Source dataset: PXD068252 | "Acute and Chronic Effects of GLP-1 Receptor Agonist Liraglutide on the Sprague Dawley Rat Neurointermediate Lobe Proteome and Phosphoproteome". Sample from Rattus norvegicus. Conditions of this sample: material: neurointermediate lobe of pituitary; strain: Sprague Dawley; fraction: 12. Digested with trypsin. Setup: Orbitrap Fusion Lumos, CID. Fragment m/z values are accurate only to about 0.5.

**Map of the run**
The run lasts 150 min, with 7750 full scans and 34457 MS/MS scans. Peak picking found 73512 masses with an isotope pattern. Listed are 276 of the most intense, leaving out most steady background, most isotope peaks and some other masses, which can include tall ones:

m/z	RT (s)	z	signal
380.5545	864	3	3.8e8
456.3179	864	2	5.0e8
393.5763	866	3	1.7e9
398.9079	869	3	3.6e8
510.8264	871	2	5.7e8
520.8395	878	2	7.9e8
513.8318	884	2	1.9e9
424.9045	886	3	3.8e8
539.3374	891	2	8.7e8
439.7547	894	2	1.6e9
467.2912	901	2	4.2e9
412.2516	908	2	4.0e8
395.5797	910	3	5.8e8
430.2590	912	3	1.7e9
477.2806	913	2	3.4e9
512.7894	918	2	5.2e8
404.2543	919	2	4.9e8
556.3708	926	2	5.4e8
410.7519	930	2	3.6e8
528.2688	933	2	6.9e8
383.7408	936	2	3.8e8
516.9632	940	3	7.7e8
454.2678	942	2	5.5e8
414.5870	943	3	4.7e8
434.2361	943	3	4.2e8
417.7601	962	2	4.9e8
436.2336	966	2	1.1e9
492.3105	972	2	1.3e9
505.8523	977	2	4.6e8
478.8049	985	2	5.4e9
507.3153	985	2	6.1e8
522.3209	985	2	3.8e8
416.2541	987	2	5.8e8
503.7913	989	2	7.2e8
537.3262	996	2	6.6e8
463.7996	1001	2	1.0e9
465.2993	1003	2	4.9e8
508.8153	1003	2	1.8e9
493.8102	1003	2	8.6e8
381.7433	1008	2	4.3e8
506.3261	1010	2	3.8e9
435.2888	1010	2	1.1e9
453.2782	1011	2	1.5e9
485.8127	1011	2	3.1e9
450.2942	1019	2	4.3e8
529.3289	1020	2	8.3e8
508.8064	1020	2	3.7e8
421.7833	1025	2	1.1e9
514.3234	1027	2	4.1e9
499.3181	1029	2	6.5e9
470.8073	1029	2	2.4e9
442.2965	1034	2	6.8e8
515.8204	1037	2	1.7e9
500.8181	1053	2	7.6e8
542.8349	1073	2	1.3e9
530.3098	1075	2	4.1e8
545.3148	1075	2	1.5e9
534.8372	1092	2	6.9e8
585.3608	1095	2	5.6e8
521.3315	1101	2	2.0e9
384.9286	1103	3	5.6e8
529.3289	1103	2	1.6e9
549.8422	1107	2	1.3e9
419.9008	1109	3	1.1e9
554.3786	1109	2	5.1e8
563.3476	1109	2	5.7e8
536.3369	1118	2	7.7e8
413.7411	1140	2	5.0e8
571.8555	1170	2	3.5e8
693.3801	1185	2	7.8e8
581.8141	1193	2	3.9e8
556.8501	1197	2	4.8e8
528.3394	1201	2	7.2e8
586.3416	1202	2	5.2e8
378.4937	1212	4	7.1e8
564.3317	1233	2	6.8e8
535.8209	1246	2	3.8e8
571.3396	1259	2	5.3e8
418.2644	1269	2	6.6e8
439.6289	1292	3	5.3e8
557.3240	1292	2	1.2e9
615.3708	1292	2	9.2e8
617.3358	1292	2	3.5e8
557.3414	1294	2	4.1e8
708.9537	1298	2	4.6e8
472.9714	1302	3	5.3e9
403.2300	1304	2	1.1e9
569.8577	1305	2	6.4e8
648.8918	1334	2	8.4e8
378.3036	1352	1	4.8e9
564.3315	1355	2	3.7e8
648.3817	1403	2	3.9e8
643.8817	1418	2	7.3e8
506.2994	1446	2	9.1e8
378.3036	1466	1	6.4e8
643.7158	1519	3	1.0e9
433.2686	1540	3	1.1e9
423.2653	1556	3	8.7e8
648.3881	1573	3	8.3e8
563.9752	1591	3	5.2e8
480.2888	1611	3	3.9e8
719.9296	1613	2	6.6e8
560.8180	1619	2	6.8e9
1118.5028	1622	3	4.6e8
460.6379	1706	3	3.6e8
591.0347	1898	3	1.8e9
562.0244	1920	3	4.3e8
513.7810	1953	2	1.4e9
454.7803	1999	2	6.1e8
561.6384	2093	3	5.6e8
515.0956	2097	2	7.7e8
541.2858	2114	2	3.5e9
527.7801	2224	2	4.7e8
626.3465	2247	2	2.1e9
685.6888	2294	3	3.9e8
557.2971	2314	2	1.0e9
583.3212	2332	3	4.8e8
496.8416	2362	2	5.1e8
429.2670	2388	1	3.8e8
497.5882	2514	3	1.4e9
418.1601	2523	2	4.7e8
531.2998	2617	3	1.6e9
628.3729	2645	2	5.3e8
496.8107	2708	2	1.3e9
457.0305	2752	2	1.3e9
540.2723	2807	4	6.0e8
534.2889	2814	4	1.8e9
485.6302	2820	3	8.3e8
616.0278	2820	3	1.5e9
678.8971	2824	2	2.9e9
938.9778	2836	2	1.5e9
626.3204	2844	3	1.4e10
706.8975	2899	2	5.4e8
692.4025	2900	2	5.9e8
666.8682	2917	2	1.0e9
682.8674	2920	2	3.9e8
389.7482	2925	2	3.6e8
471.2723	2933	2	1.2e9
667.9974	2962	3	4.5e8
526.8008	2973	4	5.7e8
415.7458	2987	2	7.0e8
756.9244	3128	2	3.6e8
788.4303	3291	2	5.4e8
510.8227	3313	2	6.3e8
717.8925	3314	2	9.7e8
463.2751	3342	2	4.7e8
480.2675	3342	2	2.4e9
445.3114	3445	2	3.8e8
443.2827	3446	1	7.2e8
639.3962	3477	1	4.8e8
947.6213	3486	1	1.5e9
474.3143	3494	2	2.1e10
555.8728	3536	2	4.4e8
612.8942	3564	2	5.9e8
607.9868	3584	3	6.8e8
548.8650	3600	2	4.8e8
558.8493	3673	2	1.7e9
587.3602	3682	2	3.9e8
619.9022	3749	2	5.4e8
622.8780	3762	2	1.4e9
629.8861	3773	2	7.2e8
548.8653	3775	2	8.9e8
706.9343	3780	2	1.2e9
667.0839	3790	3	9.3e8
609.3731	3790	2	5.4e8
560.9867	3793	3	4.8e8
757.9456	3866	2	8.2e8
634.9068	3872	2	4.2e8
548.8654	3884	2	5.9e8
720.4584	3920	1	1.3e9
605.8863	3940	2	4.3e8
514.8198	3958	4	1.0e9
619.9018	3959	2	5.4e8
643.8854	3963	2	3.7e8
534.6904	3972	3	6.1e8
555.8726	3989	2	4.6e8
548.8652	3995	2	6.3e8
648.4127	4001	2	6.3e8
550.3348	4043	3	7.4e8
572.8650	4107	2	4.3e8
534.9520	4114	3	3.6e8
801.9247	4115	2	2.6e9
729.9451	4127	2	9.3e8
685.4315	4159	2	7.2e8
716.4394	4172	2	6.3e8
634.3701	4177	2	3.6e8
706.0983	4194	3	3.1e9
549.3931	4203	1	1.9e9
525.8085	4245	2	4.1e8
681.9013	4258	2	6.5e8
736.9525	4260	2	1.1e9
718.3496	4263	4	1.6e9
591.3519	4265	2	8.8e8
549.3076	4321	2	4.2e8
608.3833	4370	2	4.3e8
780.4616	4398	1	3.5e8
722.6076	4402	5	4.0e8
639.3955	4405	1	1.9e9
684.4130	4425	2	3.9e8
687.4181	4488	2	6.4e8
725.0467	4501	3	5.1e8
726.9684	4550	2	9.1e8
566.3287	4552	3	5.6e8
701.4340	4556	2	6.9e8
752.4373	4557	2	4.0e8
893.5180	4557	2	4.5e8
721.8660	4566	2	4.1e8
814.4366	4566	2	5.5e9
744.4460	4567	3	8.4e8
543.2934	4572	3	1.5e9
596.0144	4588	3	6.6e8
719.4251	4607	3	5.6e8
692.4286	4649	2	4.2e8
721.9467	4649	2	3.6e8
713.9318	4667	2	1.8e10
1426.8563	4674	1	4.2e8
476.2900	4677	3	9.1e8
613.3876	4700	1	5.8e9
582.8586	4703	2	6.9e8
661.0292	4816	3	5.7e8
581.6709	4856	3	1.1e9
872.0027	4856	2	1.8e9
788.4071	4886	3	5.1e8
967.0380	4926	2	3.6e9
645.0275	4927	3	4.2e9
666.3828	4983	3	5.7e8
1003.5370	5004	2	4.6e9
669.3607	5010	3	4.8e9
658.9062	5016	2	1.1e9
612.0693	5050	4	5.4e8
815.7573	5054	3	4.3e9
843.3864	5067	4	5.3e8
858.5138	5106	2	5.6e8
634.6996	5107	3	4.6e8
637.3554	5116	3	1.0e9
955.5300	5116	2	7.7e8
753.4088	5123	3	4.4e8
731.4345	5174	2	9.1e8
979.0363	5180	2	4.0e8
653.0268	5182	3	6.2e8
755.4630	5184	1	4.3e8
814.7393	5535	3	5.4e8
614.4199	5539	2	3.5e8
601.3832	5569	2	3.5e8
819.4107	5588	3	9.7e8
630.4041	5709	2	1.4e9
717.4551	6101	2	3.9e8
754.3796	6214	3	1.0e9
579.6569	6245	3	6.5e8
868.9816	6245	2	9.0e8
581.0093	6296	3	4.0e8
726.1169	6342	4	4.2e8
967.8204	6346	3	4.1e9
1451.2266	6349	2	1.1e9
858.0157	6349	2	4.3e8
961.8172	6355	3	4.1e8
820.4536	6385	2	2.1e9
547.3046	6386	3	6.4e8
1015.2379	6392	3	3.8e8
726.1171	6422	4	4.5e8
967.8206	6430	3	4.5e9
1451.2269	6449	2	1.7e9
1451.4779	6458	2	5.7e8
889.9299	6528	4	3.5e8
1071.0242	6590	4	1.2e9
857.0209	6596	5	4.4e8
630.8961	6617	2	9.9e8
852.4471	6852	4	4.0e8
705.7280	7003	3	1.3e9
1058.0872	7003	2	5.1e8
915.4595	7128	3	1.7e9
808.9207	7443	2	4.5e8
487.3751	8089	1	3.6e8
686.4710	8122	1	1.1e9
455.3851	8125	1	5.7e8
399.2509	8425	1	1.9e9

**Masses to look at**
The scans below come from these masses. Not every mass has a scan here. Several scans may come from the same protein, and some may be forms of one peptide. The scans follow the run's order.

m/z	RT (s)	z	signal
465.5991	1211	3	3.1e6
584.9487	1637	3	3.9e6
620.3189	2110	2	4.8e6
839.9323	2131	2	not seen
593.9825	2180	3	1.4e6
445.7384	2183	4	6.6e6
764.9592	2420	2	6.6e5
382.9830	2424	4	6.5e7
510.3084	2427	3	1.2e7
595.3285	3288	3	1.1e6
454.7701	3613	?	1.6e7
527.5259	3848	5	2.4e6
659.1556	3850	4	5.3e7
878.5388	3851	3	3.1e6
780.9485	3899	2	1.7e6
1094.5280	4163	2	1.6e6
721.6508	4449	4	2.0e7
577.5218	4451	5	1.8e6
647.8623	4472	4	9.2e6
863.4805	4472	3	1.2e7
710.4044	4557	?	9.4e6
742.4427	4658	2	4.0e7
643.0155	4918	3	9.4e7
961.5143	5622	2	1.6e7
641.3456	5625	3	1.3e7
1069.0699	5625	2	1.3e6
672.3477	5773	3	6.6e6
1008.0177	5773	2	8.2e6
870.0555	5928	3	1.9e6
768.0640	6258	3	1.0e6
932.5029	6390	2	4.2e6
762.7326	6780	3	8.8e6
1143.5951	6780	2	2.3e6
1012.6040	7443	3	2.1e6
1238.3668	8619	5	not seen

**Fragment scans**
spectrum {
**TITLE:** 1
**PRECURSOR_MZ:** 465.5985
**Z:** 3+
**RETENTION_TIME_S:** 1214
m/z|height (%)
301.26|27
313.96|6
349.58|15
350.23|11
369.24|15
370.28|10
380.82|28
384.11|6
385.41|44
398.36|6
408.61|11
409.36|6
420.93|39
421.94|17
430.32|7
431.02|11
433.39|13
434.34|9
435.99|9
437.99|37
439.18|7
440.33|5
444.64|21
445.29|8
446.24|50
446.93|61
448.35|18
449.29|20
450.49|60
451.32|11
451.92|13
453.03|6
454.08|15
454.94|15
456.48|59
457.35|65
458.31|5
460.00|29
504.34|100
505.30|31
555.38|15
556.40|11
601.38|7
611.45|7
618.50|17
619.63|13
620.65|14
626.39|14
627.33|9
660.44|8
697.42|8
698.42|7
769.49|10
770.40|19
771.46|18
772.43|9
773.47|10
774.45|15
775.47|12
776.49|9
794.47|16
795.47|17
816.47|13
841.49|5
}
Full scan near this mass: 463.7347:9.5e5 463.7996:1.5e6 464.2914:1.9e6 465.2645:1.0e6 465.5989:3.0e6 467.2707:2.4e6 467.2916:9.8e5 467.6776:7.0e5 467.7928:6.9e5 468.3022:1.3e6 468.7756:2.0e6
Peptide call: [TMTpro]-GAAPPAAVSGHR (firm, 99%)
Peak identities: 504.34 b_3; 456.48 y_4; 446.24 y_9^2+; 385.41 b_6^2+; 420.93 b_7^2+; 505.30 b_3 isotope; 794.47 y_8; 369.24 y_3; 555.38 y_5; 626.39 y_6; 433.39 b_2; 769.49 b_6; 697.42 y_7; 601.38 b_4; 313.96 y_6^2+

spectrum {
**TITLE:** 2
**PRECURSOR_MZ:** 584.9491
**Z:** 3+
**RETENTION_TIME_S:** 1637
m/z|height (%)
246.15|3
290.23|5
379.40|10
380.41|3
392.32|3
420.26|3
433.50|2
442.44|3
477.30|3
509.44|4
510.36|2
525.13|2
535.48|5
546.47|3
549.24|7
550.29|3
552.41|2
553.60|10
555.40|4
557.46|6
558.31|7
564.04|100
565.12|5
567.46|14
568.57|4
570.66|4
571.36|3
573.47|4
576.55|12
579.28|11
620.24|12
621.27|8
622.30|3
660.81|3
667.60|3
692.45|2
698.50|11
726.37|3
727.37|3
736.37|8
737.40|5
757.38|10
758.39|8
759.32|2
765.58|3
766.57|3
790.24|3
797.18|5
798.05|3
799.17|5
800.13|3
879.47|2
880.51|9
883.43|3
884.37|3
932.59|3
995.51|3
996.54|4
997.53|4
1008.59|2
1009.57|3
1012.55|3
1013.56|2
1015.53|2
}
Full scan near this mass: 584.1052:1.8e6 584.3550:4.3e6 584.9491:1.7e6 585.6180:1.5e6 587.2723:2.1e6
Peptide call: [TMTpro]-TTNDM[Oxidation]IHAENMR (firm, 99%)
Peak identities: 567.46 b_7^2+; 620.24 y_5; 579.28 precursor-H2O^3+; 379.40 y_6^2+; 757.38 y_6; 736.37 b_4; 549.24 y_4; 737.40 b_4 isotope; 996.54 b_6; 883.43 b_5; 550.29 y_4 isotope; 420.26 y_3

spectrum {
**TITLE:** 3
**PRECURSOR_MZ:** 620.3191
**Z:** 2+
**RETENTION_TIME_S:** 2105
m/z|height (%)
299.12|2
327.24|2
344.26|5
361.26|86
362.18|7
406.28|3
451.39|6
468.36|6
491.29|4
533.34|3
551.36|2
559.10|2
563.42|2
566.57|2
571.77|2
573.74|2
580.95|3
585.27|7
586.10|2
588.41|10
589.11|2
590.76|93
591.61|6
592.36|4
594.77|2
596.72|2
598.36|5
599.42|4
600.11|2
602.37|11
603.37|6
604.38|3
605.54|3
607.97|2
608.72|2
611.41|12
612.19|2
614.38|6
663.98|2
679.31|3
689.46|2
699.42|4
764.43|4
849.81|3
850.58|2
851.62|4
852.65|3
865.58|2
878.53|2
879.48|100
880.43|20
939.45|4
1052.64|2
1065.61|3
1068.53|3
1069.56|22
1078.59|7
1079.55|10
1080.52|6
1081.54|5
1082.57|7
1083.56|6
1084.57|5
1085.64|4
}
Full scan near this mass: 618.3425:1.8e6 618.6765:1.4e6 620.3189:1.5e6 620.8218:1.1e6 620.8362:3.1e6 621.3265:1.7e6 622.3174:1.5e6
Peptide call: [TMTpro]-TTQEDWR (good, 90%)
Peak identities: 879.48 b_5; 361.26 y_2; 880.43 b_5 isotope; 611.41 precursor-H2O^2+; 588.41 y_4-NH3; 362.18 y_2 isotope; 344.26 y_2-NH3; 764.43 b_4; 1065.61 b_6; 406.28 b_1

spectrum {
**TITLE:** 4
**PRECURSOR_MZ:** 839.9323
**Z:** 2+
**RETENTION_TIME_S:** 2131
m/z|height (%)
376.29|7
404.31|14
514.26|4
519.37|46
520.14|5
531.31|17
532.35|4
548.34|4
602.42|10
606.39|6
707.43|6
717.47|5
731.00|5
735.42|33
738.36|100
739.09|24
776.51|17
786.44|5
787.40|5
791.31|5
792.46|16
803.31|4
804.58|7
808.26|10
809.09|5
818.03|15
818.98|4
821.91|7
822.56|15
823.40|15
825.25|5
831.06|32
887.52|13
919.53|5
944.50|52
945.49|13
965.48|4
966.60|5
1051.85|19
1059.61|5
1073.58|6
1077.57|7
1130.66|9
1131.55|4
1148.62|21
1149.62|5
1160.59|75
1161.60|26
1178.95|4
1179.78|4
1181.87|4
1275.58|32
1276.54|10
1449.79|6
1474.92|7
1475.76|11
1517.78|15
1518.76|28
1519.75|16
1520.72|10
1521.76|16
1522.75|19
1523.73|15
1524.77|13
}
Peptide call: [TMTpro]-VDSEGPSTAPSATR (firm, 99%)
Peak identities: 1160.59 y_12; 944.50 y_10; 519.37 b_2; 735.42 b_4; 1275.58 y_13; 831.06 precursor-H2O^2+; 1161.60 y_12 isotope; 1148.62 b_9; 531.31 y_5; 792.46 b_5; 404.31 b_1; 945.49 y_10 isotope; 887.52 y_9; 602.42 y_6; 1276.54 y_13 isotope; 1130.66 b_9-H2O; 376.29 a_1; 1077.57 b_8; 707.43 a_4; 1073.58 y_11; 606.39 b_3; 1059.61 b_8-H2O; 717.47 b_4-H2O; 1149.62 b_9 isotope; 514.26 y_5-NH3; 1131.55 b_9-H2O isotope; 532.35 y_5 isotope

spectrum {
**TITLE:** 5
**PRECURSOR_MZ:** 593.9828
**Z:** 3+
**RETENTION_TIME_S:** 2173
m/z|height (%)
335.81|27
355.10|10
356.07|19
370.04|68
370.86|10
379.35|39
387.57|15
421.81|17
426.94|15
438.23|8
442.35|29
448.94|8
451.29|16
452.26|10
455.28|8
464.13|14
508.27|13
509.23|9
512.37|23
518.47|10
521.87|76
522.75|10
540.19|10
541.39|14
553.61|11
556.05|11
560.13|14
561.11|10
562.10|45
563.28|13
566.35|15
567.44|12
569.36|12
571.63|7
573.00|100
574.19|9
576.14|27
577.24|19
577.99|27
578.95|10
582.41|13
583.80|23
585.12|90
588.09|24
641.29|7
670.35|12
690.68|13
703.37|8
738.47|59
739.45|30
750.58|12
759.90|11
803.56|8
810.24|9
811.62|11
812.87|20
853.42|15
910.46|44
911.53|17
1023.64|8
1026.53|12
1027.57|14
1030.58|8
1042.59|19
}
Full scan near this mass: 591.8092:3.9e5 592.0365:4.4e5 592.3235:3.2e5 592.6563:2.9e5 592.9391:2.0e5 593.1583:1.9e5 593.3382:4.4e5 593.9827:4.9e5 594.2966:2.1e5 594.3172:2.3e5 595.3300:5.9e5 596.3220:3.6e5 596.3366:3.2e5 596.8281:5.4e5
Peptide call: [TMTpro]-HVESIGDPEHISR (firm, 99%)
Peak identities: 521.87 b_7^2+; 370.04 y_6^2+; 738.47 y_6; 910.46 y_8; 379.35 b_4^2+; 442.35 b_1; 335.81 b_3^2+; 588.09 precursor-H2O^3+; 512.37 y_4; 1042.59 b_7; 911.53 y_8 isotope; 853.42 y_7; 541.39 b_2; 556.05 y_10^2+; 759.90 b_11^2+; 1023.64 y_9; 455.28 b_6-H2O^2+; 803.56 b_12^2+; 703.37 b_10^2+; 641.29 y_5

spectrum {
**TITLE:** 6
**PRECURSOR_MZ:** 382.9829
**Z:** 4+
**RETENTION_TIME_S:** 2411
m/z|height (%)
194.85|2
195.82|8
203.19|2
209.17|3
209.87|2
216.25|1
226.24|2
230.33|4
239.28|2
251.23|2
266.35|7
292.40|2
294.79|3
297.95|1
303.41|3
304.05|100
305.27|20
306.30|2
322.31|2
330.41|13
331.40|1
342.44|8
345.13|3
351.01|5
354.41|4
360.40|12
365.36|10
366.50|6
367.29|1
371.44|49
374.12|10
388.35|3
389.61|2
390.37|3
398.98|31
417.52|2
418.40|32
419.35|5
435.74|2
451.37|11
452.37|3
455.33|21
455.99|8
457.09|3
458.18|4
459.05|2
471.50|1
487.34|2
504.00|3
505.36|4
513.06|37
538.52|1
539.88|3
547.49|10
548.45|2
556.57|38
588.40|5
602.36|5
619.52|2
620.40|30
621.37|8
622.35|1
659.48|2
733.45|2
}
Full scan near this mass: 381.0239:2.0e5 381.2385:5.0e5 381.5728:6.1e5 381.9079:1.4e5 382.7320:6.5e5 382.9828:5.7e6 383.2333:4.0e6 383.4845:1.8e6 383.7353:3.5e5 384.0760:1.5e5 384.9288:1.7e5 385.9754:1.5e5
Peptide call: [TMTpro]-LSDLHAHK[TMTpro] (firm, 99%)
Peak identities: 304.05 y_5^3+; 371.44 y_7^3+; 556.57 y_7^2+; 513.06 y_6^2+; 418.40 b_1; 398.98 y_4^2+; 620.40 b_3; 455.33 y_5^2+; 330.41 y_3^2+; 360.40 b_7^3+; 451.37 y_1; 547.49 y_7-H2O^2+; 342.44 y_6^3+; 621.37 b_3 isotope; 419.35 b_1 isotope; 588.40 y_2; 602.36 b_3-H2O; 505.36 b_2; 452.37 y_1 isotope; 539.88 b_7^2+; 435.74 b_5^2+; 487.34 b_2-H2O

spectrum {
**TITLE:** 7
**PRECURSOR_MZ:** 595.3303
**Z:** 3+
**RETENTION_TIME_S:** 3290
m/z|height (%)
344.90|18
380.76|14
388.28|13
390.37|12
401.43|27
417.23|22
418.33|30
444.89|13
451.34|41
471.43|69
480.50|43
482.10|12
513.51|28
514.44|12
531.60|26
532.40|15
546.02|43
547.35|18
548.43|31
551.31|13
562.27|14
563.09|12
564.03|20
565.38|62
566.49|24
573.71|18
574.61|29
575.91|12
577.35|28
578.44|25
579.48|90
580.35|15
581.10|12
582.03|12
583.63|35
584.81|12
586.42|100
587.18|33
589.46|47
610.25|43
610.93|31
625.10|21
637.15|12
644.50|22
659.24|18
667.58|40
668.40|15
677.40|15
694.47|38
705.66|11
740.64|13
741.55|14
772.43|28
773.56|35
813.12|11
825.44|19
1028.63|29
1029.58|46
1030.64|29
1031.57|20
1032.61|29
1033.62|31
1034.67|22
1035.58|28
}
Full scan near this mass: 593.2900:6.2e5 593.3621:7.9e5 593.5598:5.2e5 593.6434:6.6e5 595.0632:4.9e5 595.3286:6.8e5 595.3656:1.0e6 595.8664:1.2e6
Peptide call: [TMTpro]-HM[Oxidation]VLSAMENK[TMTpro] (firm, 98%)
Peak identities: 471.43 b_6-H2O^2+; 565.38 y_2; 480.50 b_6^2+; 546.02 b_7^2+; 610.25 b_8^2+; 451.34 y_1; 667.58 b_9^2+; 694.47 y_3; 401.43 b_4^2+; 566.49 y_2 isotope; 825.44 y_4; 344.90 b_3^2+; 547.35 y_2-H2O; 677.40 y_3-NH3; 444.89 b_5^2+

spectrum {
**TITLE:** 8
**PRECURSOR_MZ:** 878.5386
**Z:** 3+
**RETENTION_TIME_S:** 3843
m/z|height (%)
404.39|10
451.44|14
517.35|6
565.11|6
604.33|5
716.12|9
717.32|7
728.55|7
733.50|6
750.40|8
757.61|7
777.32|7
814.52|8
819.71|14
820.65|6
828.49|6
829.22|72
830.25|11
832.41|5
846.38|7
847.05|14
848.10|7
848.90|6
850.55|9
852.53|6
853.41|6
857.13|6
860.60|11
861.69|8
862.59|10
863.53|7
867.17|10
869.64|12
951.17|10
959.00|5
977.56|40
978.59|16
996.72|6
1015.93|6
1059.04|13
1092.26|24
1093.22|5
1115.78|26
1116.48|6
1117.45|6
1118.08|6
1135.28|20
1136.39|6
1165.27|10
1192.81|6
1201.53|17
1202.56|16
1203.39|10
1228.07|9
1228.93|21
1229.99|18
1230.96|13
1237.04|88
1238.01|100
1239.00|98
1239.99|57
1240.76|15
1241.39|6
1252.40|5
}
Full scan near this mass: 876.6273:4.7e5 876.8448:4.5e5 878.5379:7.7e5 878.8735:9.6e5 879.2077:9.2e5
Peptide call: [TMTpro]-VLSEEDK[TMTpro]NNIK[TMTpro]K[TMTpro] (firm, 99%)
Peak identities: 829.22 y_6^2+; 977.56 b_6; 1115.78 y_11^2+; 1092.26 b_11^2+; 978.59 b_6 isotope; 819.71 b_9^2+; 451.44 y_1; 1059.04 y_10^2+; 404.39 b_1; 867.17 b_10-H2O^2+; 862.59 b_5; 951.17 y_8^2+; 863.53 b_5 isotope; 733.50 b_4; 1015.93 y_9^2+; 517.35 b_2; 996.72 y_3; 604.33 b_3

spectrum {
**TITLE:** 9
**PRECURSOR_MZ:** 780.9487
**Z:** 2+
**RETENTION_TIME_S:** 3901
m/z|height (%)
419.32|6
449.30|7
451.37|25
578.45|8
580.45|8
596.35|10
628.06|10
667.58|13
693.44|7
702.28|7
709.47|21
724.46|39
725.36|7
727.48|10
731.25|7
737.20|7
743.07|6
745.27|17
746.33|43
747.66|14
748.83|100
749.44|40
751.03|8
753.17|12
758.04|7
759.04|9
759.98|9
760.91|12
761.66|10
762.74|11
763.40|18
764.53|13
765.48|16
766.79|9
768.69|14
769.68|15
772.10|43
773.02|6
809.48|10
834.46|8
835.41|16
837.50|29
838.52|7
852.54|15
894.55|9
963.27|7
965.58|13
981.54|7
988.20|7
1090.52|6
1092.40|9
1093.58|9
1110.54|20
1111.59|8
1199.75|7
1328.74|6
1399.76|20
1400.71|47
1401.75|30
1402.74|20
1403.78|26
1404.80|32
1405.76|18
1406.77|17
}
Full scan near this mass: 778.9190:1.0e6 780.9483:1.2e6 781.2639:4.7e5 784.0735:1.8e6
Peptide call: [TMTpro]-GSFLQGSEK[TMTpro] (firm, 99%)
Peak identities: 772.10 precursor-H2O^2+; 724.46 y_4; 837.50 b_5; 451.37 y_1; 709.47 b_4; 1110.54 b_8; 852.54 y_5; 667.58 y_3; 965.58 y_6; 809.48 a_5; 596.35 b_3; 894.55 b_6; 1093.58 b_8-NH3; 578.45 b_3-H2O; 1111.59 b_8 isotope; 580.45 y_2; 834.46 y_5-H2O; 449.30 b_2; 838.52 b_5 isotope; 1199.75 y_8; 725.36 y_4 isotope; 981.54 b_7

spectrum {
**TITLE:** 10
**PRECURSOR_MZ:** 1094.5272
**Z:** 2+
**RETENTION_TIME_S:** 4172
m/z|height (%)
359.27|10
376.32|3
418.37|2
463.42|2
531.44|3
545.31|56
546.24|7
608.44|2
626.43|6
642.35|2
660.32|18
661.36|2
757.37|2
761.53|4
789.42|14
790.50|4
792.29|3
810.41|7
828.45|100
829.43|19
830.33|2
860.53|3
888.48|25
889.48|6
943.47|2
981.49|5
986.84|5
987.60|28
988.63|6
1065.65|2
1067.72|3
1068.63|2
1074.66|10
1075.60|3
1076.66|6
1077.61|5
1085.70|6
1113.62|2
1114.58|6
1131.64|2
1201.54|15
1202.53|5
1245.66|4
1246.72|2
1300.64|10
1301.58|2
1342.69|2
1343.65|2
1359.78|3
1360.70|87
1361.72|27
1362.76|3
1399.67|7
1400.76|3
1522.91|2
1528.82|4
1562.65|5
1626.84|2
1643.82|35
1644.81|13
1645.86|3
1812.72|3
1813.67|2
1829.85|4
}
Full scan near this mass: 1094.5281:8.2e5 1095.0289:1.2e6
Peptide call: [TMTpro]-ASYYVVSGNDPAN[Deamidated]GEPSR (firm, 99%)
Peak identities: 828.45 y_8; 1360.70 b_10; 545.31 y_5; 1643.82 b_13; 987.60 b_6; 1361.72 b_10 isotope; 888.48 b_5; 829.43 y_8 isotope; 660.32 y_6; 1201.54 y_12; 789.42 b_4; 1644.81 b_13 isotope; 1300.64 y_13; 1074.66 b_7; 359.27 y_3; 1399.67 y_14; 810.41 y_8-H2O; 546.24 y_5 isotope; 988.63 b_6 isotope; 889.48 b_5 isotope; 626.43 b_3; 1085.70 precursor-H2O^2+; 1202.53 y_12 isotope; 1562.65 y_15; 1829.85 b_15; 790.50 b_4 isotope; 1245.66 b_9; 761.53 a_4; 1528.82 b_12; 376.32 b_1; 1400.76 y_14 isotope; 1075.60 b_7 isotope; 860.53 a_5; 661.36 y_6 isotope; 642.35 y_6-H2O; 1343.65 b_10-NH3; 1301.58 y_13 isotope; 608.44 b_3-H2O; 1113.62 b_8-H2O; 1342.69 b_10-H2O; 1131.64 b_8; 1626.84 b_13-NH3; 943.47 y_9; 1246.72 b_9 isotope; 463.42 b_2

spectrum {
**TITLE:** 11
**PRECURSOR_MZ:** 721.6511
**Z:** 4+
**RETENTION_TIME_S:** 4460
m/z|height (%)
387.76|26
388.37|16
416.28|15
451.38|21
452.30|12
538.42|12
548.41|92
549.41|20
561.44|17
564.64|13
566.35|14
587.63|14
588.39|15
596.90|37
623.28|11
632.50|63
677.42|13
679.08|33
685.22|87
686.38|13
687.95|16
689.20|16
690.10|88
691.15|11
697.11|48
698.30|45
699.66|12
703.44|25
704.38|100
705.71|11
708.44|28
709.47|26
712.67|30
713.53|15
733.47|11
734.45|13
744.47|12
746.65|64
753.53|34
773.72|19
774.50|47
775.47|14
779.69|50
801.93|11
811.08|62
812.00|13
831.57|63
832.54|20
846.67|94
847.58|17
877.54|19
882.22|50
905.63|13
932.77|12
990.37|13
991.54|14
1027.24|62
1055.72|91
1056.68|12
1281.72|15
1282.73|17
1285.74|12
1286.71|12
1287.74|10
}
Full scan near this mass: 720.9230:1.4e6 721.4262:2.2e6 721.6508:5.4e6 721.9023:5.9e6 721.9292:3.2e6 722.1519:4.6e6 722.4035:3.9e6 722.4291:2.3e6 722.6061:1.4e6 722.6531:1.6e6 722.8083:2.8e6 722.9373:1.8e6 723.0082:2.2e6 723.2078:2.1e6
Peptide call: DLDEK[TMTpro]DTAAELDK[TMTpro]GPEPK[TMTpro] (firm, 99%)
Peak identities: 704.38 b_14^3+; 846.67 y_10^2+; 548.41 y_2; 1055.72 b_14^2+; 690.10 y_7^2+; 685.22 b_13^3+; 746.65 y_8^2+; 831.57 y_5; 632.50 b_9^2+; 1027.24 b_13^2+; 811.08 y_9^2+ or b_12^2+; 779.69 b_16^3+; 882.22 y_11^2+; 697.11 b_10^2+; 774.50 y_4; 596.90 b_8^2+; 753.53 b_11^2+; 387.76 y_4^2+; 451.38 y_1; 549.41 y_2 isotope; 832.54 y_5 isotope; 877.54 a_5; 561.44 b_7^2+; 687.95 b_10-H2O^2+; 775.47 y_4 isotope; 677.42 y_3; 905.63 b_5; 990.37 y_13^2+; 744.47 b_11-H2O^2+; 932.77 y_12^2+; 801.93 b_12-H2O^2+ or y_9-H2O^2+

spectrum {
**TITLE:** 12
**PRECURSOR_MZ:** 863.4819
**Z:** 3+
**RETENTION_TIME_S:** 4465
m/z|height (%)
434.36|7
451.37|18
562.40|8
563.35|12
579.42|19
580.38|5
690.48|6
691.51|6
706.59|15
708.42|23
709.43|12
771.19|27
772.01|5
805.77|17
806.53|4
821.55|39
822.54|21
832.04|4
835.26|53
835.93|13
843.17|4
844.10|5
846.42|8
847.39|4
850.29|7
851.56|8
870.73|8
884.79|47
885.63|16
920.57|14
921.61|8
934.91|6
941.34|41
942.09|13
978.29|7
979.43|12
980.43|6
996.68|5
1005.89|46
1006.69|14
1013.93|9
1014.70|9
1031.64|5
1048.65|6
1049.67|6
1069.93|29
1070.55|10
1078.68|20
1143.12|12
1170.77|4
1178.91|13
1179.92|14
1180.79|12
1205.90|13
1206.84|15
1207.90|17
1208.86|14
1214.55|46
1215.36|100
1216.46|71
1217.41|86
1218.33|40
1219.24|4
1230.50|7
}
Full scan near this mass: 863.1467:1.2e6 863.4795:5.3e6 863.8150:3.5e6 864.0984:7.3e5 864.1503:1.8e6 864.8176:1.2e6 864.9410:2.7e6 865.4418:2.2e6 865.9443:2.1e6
Peptide call: [TMTpro]-EEASEEK[TMTpro]EQVLEQK[TMTpro] (firm, 99%)
Peak identities: 835.26 b_9^2+; 884.79 b_10^2+; 1005.89 b_12^2+; 941.34 b_11^2+; 821.55 y_4; 1069.93 b_13^2+; 771.19 b_8^2+; 708.42 y_3; 822.54 y_4 isotope; 579.42 y_2; 451.37 y_1; 805.77 y_8^2+; 706.59 b_7^2+; 920.57 y_5; 979.43 b_6; 709.43 y_3 isotope; 563.35 b_2; 1013.93 y_12^2+; 921.61 y_5 isotope; 562.40 y_2-NH3; 978.29 y_11^2+; 850.29 b_5; 690.48 y_3-H2O; 1048.65 y_6; 980.43 b_6 isotope; 934.91 y_10^2+; 580.38 y_2 isotope; 996.68 b_12-H2O^2+; 1031.64 y_6-NH3

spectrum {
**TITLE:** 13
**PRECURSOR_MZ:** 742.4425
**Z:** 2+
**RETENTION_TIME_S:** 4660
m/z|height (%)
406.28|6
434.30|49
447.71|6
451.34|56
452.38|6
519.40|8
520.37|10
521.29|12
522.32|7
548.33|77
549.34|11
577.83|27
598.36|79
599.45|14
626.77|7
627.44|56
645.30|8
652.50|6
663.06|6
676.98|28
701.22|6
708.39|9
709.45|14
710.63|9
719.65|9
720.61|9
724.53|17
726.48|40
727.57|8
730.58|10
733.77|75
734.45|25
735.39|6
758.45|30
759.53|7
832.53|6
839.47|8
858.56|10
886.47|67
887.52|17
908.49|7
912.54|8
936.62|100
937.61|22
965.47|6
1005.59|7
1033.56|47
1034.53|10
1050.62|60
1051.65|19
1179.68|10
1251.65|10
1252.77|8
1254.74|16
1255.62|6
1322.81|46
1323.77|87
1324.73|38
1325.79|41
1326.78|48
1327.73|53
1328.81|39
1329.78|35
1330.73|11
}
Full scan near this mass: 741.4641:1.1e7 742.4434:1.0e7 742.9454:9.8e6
Peptide call: [TMTpro]-ENPLQFK[TMTpro] (firm, 99%)
Peak identities: 936.62 y_5; 598.36 y_2; 548.33 b_2; 733.77 precursor-H2O^2+; 886.47 b_5; 1050.62 y_6; 627.44 b_3-H2O; 451.34 y_1; 434.30 b_1; 1033.56 b_6; 726.48 y_3; 758.45 b_4; 937.61 y_5 isotope; 1051.65 y_6 isotope; 887.52 b_5 isotope; 599.45 y_2 isotope; 709.45 y_3-NH3; 549.34 b_2 isotope; 858.56 a_5; 520.37 a_2; 1034.53 b_6 isotope; 708.39 y_3-H2O; 839.47 y_4; 727.57 y_3 isotope; 645.30 b_3; 759.53 b_4 isotope; 1005.59 a_6; 452.38 y_1 isotope; 406.28 a_1

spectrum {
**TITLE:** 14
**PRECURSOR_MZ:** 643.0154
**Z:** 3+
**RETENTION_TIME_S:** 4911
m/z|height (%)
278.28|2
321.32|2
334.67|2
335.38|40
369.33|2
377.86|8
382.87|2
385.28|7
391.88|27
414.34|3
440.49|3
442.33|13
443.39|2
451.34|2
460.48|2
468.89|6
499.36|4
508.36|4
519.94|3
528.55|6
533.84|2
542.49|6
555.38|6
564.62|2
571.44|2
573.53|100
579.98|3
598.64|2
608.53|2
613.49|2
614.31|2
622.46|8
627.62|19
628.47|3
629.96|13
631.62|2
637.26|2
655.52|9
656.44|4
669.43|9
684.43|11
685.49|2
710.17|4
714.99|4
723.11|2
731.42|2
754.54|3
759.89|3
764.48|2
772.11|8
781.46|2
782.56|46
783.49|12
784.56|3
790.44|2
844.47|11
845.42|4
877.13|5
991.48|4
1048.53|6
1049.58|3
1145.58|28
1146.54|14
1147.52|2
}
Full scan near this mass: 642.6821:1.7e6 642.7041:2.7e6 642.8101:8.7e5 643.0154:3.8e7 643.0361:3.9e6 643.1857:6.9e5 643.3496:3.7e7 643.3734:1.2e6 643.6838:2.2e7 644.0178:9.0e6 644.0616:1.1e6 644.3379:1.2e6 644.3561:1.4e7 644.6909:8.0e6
Peptide call: [TMTpro]-HINLPGFC[Carbamidomethyl]GQNPLR (firm, 99%)
Peak identities: 573.53 y_10^2+; 782.56 b_4; 335.38 b_3^2+; 1145.58 y_10; 391.88 b_4^2+; 1146.54 y_10 isotope; 629.96 y_11^2+; 442.33 b_1; 783.49 b_4 isotope; 844.47 y_7; 684.43 y_6; 669.43 b_3; 622.46 b_8^2+; 772.11 b_11^2+; 385.28 y_3; 1048.53 y_9; 542.49 b_7^2+; 555.38 b_2; 468.89 b_6^2+; 877.13 b_13^2+; 845.42 y_7 isotope; 714.99 b_10^2+; 499.36 y_4; 991.48 y_8; 1049.58 y_9 isotope; 440.49 b_5^2+; 754.54 a_4; 278.28 b_2^2+; 764.48 b_4-H2O; 685.49 y_6 isotope; 443.39 b_1 isotope

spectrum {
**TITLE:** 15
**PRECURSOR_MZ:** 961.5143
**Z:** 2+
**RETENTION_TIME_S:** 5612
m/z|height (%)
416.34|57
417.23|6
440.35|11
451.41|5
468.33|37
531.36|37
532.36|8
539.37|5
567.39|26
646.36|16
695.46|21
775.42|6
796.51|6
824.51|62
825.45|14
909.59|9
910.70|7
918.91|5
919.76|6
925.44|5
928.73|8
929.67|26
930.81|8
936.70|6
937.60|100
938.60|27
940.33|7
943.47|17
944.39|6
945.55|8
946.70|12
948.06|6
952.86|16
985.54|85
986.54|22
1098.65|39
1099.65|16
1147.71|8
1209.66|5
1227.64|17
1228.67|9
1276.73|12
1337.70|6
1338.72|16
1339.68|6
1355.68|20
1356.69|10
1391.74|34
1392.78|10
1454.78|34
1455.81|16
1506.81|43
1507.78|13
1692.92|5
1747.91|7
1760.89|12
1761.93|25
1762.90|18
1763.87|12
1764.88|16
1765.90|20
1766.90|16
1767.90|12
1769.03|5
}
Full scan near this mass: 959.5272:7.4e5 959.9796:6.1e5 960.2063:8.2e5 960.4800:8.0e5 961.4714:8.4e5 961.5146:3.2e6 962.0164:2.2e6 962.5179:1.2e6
Peptide call: [TMTpro]-YVQELPLEDDGALR (firm, 99%)
Peak identities: 937.60 b_5; 985.54 y_9; 824.51 b_4; 416.34 y_4; 1506.81 b_10; 1098.65 y_10; 531.36 y_5; 468.33 b_1; 1391.74 b_9; 1454.78 y_13; 938.60 b_5 isotope; 567.39 b_2; 986.54 y_9 isotope; 695.46 b_3; 1355.68 y_12; 1227.64 y_11; 1455.81 y_13 isotope; 952.86 precursor-H2O^2+; 1338.72 y_12-NH3; 1099.65 y_10 isotope; 646.36 y_6; 825.45 b_4 isotope; 1507.78 b_10 isotope; 1276.73 b_8; 440.35 a_1; 1356.69 y_12 isotope; 1392.78 b_9 isotope; 909.59 a_5; 1228.67 y_11 isotope; 532.36 y_5 isotope; 1147.71 b_7; 1747.91 b_13; 1339.68 y_12-NH3 isotope; 417.23 y_4 isotope; 796.51 a_4; 775.42 y_7; 919.76 b_5-H2O; 1337.70 y_12-H2O; 539.37 a_2; 1209.66 y_11-H2O

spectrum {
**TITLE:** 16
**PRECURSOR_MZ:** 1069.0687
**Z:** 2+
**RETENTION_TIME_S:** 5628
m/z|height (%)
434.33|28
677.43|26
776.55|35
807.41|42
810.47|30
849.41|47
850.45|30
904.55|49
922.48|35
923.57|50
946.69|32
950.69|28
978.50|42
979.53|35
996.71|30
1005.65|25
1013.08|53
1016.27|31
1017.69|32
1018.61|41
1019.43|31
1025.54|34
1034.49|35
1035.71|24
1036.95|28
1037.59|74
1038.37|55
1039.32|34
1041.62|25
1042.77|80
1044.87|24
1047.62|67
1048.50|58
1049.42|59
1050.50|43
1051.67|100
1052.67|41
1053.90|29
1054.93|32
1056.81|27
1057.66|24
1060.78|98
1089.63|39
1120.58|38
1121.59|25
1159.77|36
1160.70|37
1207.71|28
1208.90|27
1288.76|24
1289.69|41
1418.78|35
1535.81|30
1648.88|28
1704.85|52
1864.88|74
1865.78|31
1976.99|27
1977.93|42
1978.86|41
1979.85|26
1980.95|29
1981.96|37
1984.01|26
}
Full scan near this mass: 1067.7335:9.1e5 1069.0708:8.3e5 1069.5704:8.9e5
Peptide call: [TMTpro]-EGTQEEAASTLLLTDVR (good, 90%)
Peak identities: 1049.42 b_7; 849.41 b_5; 1050.50 b_7 isotope; 978.50 b_6; 1120.58 b_8; 1159.77 y_11; 1017.69 y_9; 850.45 b_5 isotope; 1207.71 b_9; 434.33 b_1; 1121.59 b_8 isotope; 1288.76 y_12

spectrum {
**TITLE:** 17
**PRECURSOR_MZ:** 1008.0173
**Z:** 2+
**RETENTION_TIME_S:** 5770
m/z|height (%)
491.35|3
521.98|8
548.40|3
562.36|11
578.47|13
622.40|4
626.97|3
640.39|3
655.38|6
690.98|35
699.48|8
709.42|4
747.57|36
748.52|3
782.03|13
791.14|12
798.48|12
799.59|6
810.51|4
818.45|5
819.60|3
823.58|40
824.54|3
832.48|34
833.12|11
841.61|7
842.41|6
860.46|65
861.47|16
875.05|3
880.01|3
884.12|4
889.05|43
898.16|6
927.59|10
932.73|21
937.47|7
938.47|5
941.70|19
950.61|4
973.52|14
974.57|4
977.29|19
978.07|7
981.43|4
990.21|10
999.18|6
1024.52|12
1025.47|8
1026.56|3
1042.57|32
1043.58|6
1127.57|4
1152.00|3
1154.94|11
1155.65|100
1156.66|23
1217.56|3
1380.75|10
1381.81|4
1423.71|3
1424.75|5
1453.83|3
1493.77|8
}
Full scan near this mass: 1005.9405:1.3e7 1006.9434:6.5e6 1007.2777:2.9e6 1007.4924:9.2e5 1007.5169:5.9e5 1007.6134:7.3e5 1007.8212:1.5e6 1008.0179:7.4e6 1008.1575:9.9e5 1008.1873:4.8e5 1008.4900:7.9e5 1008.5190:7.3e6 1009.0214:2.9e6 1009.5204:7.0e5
Peptide call: [TMTpro]-AADHVEDLPGALSTLSD (firm, 99%)
Peak identities: 1155.65 b_8; 860.46 y_9; 747.57 b_12^2+; 690.98 b_11^2+; 1042.57 b_7; 1156.66 b_8 isotope; 932.73 b_16-H2O^2+; 941.70 b_16^2+; 861.47 y_9 isotope; 973.52 y_10; 578.47 b_8^2+; 1024.52 b_7-H2O; 791.14 b_13^2+; 798.48 b_5; 562.36 b_3; 927.59 b_6; 1380.75 b_11; 1025.47 b_7-H2O isotope; 1493.77 b_12; 699.48 b_4; 1043.58 b_7 isotope; 799.59 b_5 isotope; 999.18 precursor-H2O^2+; 974.57 y_10 isotope; 1381.81 b_11 isotope; 1217.56 y_12; 1453.83 y_14

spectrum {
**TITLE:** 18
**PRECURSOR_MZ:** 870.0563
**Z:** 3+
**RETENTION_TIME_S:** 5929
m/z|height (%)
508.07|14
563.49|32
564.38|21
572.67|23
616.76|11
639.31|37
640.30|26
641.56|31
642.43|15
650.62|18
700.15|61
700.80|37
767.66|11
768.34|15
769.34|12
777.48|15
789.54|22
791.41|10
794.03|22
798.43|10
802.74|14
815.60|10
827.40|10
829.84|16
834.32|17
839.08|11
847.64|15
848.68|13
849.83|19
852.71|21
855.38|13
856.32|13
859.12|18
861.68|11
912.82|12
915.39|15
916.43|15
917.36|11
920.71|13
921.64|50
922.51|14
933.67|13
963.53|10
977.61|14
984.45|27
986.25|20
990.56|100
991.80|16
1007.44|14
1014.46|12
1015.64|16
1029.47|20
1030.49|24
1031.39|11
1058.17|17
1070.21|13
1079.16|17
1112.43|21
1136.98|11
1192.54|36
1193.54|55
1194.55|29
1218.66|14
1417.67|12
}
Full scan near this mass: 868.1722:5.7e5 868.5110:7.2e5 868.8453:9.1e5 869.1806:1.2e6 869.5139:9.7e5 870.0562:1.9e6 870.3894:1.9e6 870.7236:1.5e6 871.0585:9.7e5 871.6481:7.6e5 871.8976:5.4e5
Peptide call: [TMTpro]-NFTMDTESSVYNFEGEDYR (good, 90%)
Peak identities: 700.15 b_10-H2O^2+; 639.31 y_5; 1192.54 y_9; 1029.47 y_8; 847.64 b_12^2+; 768.34 y_6; 915.39 y_7; 1014.46 b_6; 798.43 b_4

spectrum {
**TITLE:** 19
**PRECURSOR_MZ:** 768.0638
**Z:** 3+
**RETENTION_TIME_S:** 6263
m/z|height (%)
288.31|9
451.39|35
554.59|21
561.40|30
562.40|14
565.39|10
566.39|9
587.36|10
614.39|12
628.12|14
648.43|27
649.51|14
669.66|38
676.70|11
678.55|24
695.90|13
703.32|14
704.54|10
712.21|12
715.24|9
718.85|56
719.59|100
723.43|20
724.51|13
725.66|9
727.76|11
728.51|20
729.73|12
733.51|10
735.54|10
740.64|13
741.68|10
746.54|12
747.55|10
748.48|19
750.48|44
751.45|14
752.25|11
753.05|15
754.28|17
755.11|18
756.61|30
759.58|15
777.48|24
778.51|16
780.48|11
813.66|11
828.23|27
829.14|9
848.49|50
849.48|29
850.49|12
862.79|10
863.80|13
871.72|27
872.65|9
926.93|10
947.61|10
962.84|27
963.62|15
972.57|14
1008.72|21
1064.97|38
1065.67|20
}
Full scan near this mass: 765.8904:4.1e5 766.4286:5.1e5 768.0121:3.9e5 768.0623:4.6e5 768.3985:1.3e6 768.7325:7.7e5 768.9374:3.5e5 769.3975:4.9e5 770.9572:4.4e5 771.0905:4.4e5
Peptide call: [TMTpro]-IM[Oxidation]SAGPTFETVAESC[Carbamidomethyl]LLR (good, 90%)
Peak identities: 718.85 b_11-H2O^2+; 848.49 y_7; 1064.97 b_17^2+; 669.66 b_10-H2O^2+; 561.40 y_4; 849.48 y_7 isotope; 648.43 y_5; 871.72 b_14^2+; 828.23 b_13^2+; 777.48 y_6; 678.55 b_10^2+; 723.43 b_4; 649.51 y_5 isotope; 562.40 y_4 isotope; 628.12 b_9^2+; 780.48 b_5; 565.39 b_2; 947.61 y_8; 288.31 y_2

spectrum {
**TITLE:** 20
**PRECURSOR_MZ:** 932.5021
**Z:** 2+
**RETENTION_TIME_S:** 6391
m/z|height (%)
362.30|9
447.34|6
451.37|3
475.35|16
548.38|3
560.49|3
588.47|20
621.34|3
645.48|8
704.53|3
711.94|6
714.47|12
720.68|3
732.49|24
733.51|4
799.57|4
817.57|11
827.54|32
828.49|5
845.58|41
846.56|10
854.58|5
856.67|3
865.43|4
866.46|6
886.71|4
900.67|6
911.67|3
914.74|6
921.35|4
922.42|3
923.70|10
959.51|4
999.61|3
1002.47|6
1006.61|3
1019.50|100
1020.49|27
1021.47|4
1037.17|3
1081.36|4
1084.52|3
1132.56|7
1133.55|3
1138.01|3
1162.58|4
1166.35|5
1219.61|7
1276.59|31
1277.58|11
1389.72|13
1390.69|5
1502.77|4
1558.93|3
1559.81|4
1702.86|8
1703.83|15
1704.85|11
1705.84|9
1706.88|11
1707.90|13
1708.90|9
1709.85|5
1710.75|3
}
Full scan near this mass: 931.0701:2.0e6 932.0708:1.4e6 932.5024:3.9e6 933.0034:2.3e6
Peptide call: [TMTpro]-GLIGSIPGPFGEEMR (firm, 99%)
Peak identities: 1019.50 y_9; 845.58 b_6; 827.54 b_6-H2O; 1276.59 y_12; 1020.49 y_9 isotope; 732.49 b_5; 588.47 b_3; 475.35 b_2; 1389.72 y_13; 714.47 b_5-H2O; 1277.58 y_12 isotope; 817.57 a_6; 923.70 precursor-H2O^2+; 846.56 b_6 isotope; 362.30 b_1; 645.48 b_4; 1132.56 y_10; 1219.61 y_11; 447.34 a_2; 1002.47 y_9-NH3; 1390.69 y_13 isotope; 828.49 b_6-H2O isotope; 865.43 y_7; 733.51 b_5 isotope; 1559.81 b_13 isotope; 1502.77 y_14; 560.49 a_3; 621.34 y_5; 999.61 b_8; 1558.93 b_13; 704.53 a_5; 1133.55 y_10 isotope

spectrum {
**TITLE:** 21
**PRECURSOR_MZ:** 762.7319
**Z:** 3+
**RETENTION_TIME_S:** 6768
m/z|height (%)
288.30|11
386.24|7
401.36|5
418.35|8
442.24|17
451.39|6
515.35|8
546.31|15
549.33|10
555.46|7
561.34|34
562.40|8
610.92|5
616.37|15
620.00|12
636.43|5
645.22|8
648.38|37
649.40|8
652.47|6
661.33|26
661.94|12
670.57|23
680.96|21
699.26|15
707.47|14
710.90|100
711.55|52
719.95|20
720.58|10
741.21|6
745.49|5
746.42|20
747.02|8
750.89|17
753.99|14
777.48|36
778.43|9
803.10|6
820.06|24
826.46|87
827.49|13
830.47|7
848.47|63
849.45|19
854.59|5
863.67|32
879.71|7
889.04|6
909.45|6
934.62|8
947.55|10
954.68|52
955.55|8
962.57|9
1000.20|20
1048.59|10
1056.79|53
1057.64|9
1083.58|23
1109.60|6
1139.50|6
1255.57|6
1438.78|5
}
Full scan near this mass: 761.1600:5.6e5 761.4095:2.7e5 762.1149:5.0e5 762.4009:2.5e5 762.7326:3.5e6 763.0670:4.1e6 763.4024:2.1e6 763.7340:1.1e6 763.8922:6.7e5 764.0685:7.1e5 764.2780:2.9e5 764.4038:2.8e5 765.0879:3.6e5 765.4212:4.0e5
Relative to scan 19, the neutral mass is about 16.00 Da lighter. The peaks in common include scan 19's y_2, y_4, y_5, y_6, y_7 and y_8. Moved by the same mass, divided by the ion's charge: that scan's b_2 to 549.33, b_4 to 707.47, b_9^2+ to 620.00, b_10^2+ to 670.57, b_13^2+ to 820.06.
Peptide call: [TMTpro]-IMSAGPTFETVAESC[Carbamidomethyl]LLR (firm, 99%)
Peak identities: 710.90 b_11-H2O^2+; 848.47 y_7; 1056.79 b_17^2+; 648.38 y_5; 777.48 y_6; 561.34 y_4; 863.67 b_14^2+; 661.33 b_10-H2O^2+; 820.06 b_13^2+; 670.57 b_10^2+; 719.95 b_11^2+; 1000.20 b_16^2+; 746.42 b_5-H2O or b_12-H2O^2+; 849.45 y_7 isotope; 707.47 b_4; 620.00 b_9^2+; 288.30 y_2; 947.55 y_8; 1048.59 y_9; 549.33 b_2; 962.57 b_7; 778.43 y_6 isotope; 562.40 y_4 isotope; 649.40 y_5 isotope; 418.35 b_1; 830.47 y_7-H2O; 1109.60 b_8; 401.36 y_3; 610.92 b_9-H2O^2+; 1438.78 b_11; 854.59 b_14-H2O^2+; 636.43 b_3

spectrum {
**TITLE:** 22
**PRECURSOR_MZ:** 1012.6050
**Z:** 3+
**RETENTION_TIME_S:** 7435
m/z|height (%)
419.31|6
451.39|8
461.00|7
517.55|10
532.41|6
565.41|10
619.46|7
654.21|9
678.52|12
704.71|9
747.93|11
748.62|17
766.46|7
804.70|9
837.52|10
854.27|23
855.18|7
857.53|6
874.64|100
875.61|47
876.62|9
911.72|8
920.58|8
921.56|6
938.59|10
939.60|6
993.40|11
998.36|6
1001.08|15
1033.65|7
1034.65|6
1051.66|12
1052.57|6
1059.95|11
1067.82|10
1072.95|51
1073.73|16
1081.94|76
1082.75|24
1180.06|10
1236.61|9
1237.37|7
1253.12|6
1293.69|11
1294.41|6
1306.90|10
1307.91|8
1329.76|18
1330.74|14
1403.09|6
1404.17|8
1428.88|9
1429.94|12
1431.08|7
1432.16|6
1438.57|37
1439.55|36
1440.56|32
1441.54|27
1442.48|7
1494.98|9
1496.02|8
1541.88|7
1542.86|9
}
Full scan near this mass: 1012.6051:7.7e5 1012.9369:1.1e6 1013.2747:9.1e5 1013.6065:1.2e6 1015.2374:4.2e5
Peptide call: [TMTpro]-NLSFATIYDVLSTK[TMTpro]PVLNK[TMTpro] (firm, 99%)
Peak identities: 874.64 y_5; 1081.94 b_14^2+; 1072.95 b_14-H2O^2+; 875.61 y_5 isotope; 854.27 y_10^2+; 1329.76 b_9; 1330.74 b_9 isotope; 678.52 y_3; 1051.66 b_7; 747.93 y_8^2+; 993.40 y_12^2+; 1293.69 b_18^2+; 1306.90 y_6; 837.52 b_5; 938.59 b_6; 565.41 y_2; 1180.06 b_16^2+; 1236.61 b_17^2+; 704.71 y_7^2+; 654.21 y_6^2+; 1428.88 b_10; 804.70 y_9^2+; 1494.98 y_8; 920.58 b_6-H2O; 1496.02 y_8 isotope; 451.39 y_1; 911.72 y_11^2+; 1307.91 y_6 isotope; 619.46 b_3; 1033.65 b_7-H2O; 1541.88 b_11; 766.46 b_4; 939.60 b_6 isotope; 1253.12 y_17^2+; 419.31 b_1; 532.41 b_2; 1052.57 b_7 isotope

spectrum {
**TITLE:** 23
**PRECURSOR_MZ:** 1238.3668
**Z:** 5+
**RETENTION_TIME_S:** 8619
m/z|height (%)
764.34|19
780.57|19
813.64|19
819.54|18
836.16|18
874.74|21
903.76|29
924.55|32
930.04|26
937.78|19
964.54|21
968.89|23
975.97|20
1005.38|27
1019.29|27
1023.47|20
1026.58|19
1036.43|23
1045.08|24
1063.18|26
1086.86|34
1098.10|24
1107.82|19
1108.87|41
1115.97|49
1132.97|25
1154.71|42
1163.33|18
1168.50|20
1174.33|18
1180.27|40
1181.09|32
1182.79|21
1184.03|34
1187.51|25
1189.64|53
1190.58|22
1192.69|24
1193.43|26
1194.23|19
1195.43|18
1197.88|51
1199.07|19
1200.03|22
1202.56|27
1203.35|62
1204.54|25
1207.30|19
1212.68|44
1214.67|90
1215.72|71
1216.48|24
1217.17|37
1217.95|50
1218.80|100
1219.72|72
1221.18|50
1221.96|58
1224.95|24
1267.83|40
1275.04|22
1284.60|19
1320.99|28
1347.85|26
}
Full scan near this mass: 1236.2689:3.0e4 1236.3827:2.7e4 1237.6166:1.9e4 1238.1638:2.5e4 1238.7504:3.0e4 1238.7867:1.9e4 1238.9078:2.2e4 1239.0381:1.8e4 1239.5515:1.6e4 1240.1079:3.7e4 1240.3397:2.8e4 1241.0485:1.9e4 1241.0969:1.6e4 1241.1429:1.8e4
Peptide call: unassigned

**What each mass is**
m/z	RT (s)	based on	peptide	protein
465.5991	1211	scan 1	[TMTpro]-GAAPPAAVSGHR	Map1a
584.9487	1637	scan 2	[TMTpro]-TTNDM[Oxidation]IHAENMR	Msn
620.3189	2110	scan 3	[TMTpro]-TTQEDWR	Arhgef12
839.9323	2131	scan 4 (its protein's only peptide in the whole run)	[TMTpro]-VDSEGPSTAPSATR	Mmtag2 (rests on one peptide)
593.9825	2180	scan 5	[TMTpro]-HVESIGDPEHISR	Lrpap1
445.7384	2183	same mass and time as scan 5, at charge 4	[TMTpro]-HVESIGDPEHISR	Lrpap1
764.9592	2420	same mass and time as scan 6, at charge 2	[TMTpro]-LSDLHAHK[TMTpro]	Hba1 (or a close relative)
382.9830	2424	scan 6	[TMTpro]-LSDLHAHK[TMTpro]	Hba1 (or a close relative)
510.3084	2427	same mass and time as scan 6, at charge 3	[TMTpro]-LSDLHAHK[TMTpro]	Hba1 (or a close relative)
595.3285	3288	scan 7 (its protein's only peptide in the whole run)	[TMTpro]-HM[Oxidation]VLSAMENK[TMTpro]	Naa10 (rests on one peptide)
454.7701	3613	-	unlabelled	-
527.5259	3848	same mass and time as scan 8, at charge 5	[TMTpro]-VLSEEDK[TMTpro]NNIK[TMTpro]K[TMTpro]	a variant or close relative of Hba1
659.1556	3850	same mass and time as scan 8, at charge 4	[TMTpro]-VLSEEDK[TMTpro]NNIK[TMTpro]K[TMTpro]	a variant or close relative of Hba1
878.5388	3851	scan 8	[TMTpro]-VLSEEDK[TMTpro]NNIK[TMTpro]K[TMTpro]	a variant or close relative of Hba1
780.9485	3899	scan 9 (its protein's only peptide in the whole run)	[TMTpro]-GSFLQGSEK[TMTpro]	C6 (rests on one peptide)
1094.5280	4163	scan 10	[TMTpro]-ASYYVVSGNDPAN[Deamidated]GEPSR	Map1a
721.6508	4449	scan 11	DLDEK[TMTpro]DTAAELDK[TMTpro]GPEPK[TMTpro]	Map1a
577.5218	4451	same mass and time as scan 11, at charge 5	DLDEK[TMTpro]DTAAELDK[TMTpro]GPEPK[TMTpro]	Map1a
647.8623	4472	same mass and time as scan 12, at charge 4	[TMTpro]-EEASEEK[TMTpro]EQVLEQK[TMTpro]	Map1a
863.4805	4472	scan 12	[TMTpro]-EEASEEK[TMTpro]EQVLEQK[TMTpro]	Map1a
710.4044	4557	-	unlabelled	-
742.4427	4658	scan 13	[TMTpro]-ENPLQFK[TMTpro]	a variant or close relative of Msn
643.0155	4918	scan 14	[TMTpro]-HINLPGFC[Carbamidomethyl]GQNPLR	Pnp
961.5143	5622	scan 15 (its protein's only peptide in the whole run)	[TMTpro]-YVQELPLEDDGALR	Vwa5al1 (rests on one peptide)
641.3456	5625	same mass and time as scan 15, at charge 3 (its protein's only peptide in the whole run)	[TMTpro]-YVQELPLEDDGALR	Vwa5al1 (rests on one peptide)
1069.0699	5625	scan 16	[TMTpro]-EGTQEEAASTLLLTDVR	Ghdc
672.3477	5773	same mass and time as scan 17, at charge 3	[TMTpro]-AADHVEDLPGALSTLSD	Hba1 (or a close relative)
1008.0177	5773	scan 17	[TMTpro]-AADHVEDLPGALSTLSD	Hba1 (or a close relative)
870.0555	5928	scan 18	[TMTpro]-NFTMDTESSVYNFEGEDYR	Smarca5
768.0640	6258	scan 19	[TMTpro]-IM[Oxidation]SAGPTFETVAESC[Carbamidomethyl]LLR	Pnp
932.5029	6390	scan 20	[TMTpro]-GLIGSIPGPFGEEMR	Asah1
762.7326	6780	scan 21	[TMTpro]-IMSAGPTFETVAESC[Carbamidomethyl]LLR	Pnp
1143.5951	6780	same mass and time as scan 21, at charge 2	[TMTpro]-IMSAGPTFETVAESC[Carbamidomethyl]LLR	Pnp
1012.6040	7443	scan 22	[TMTpro]-NLSFATIYDVLSTK[TMTpro]PVLNK[TMTpro]	Asah1
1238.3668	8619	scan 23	unlabelled	-

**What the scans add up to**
- Scans 1, 10, 11 and 12: 4 peptides of Microtubule-associated protein 1A (Map1a, P34926). These scans cover residues 510-521, 1382-1399, 1501-1514 and 2688-2705 of its 2774 residues.
- Scans 2 and 13: 2 peptides of Moesin (Msn, O35763) or of its close relatives.
- Scans 6, 8 and 17: 3 peptides of Hemoglobin subunit alpha-1/2 (Hba1, P01946) or of its close relatives.
- Scans 14, 19 and 21: 2 peptides of Purine nucleoside phosphorylase (Pnp, P85973). These scans cover residues 135-148 and 193-210 of its 289 residues.
- Scans 20 and 22: 2 peptides of Acid ceramidase (Asah1, Q6P7S1). These scans cover residues 102-116 and 347-365 of its 394 residues.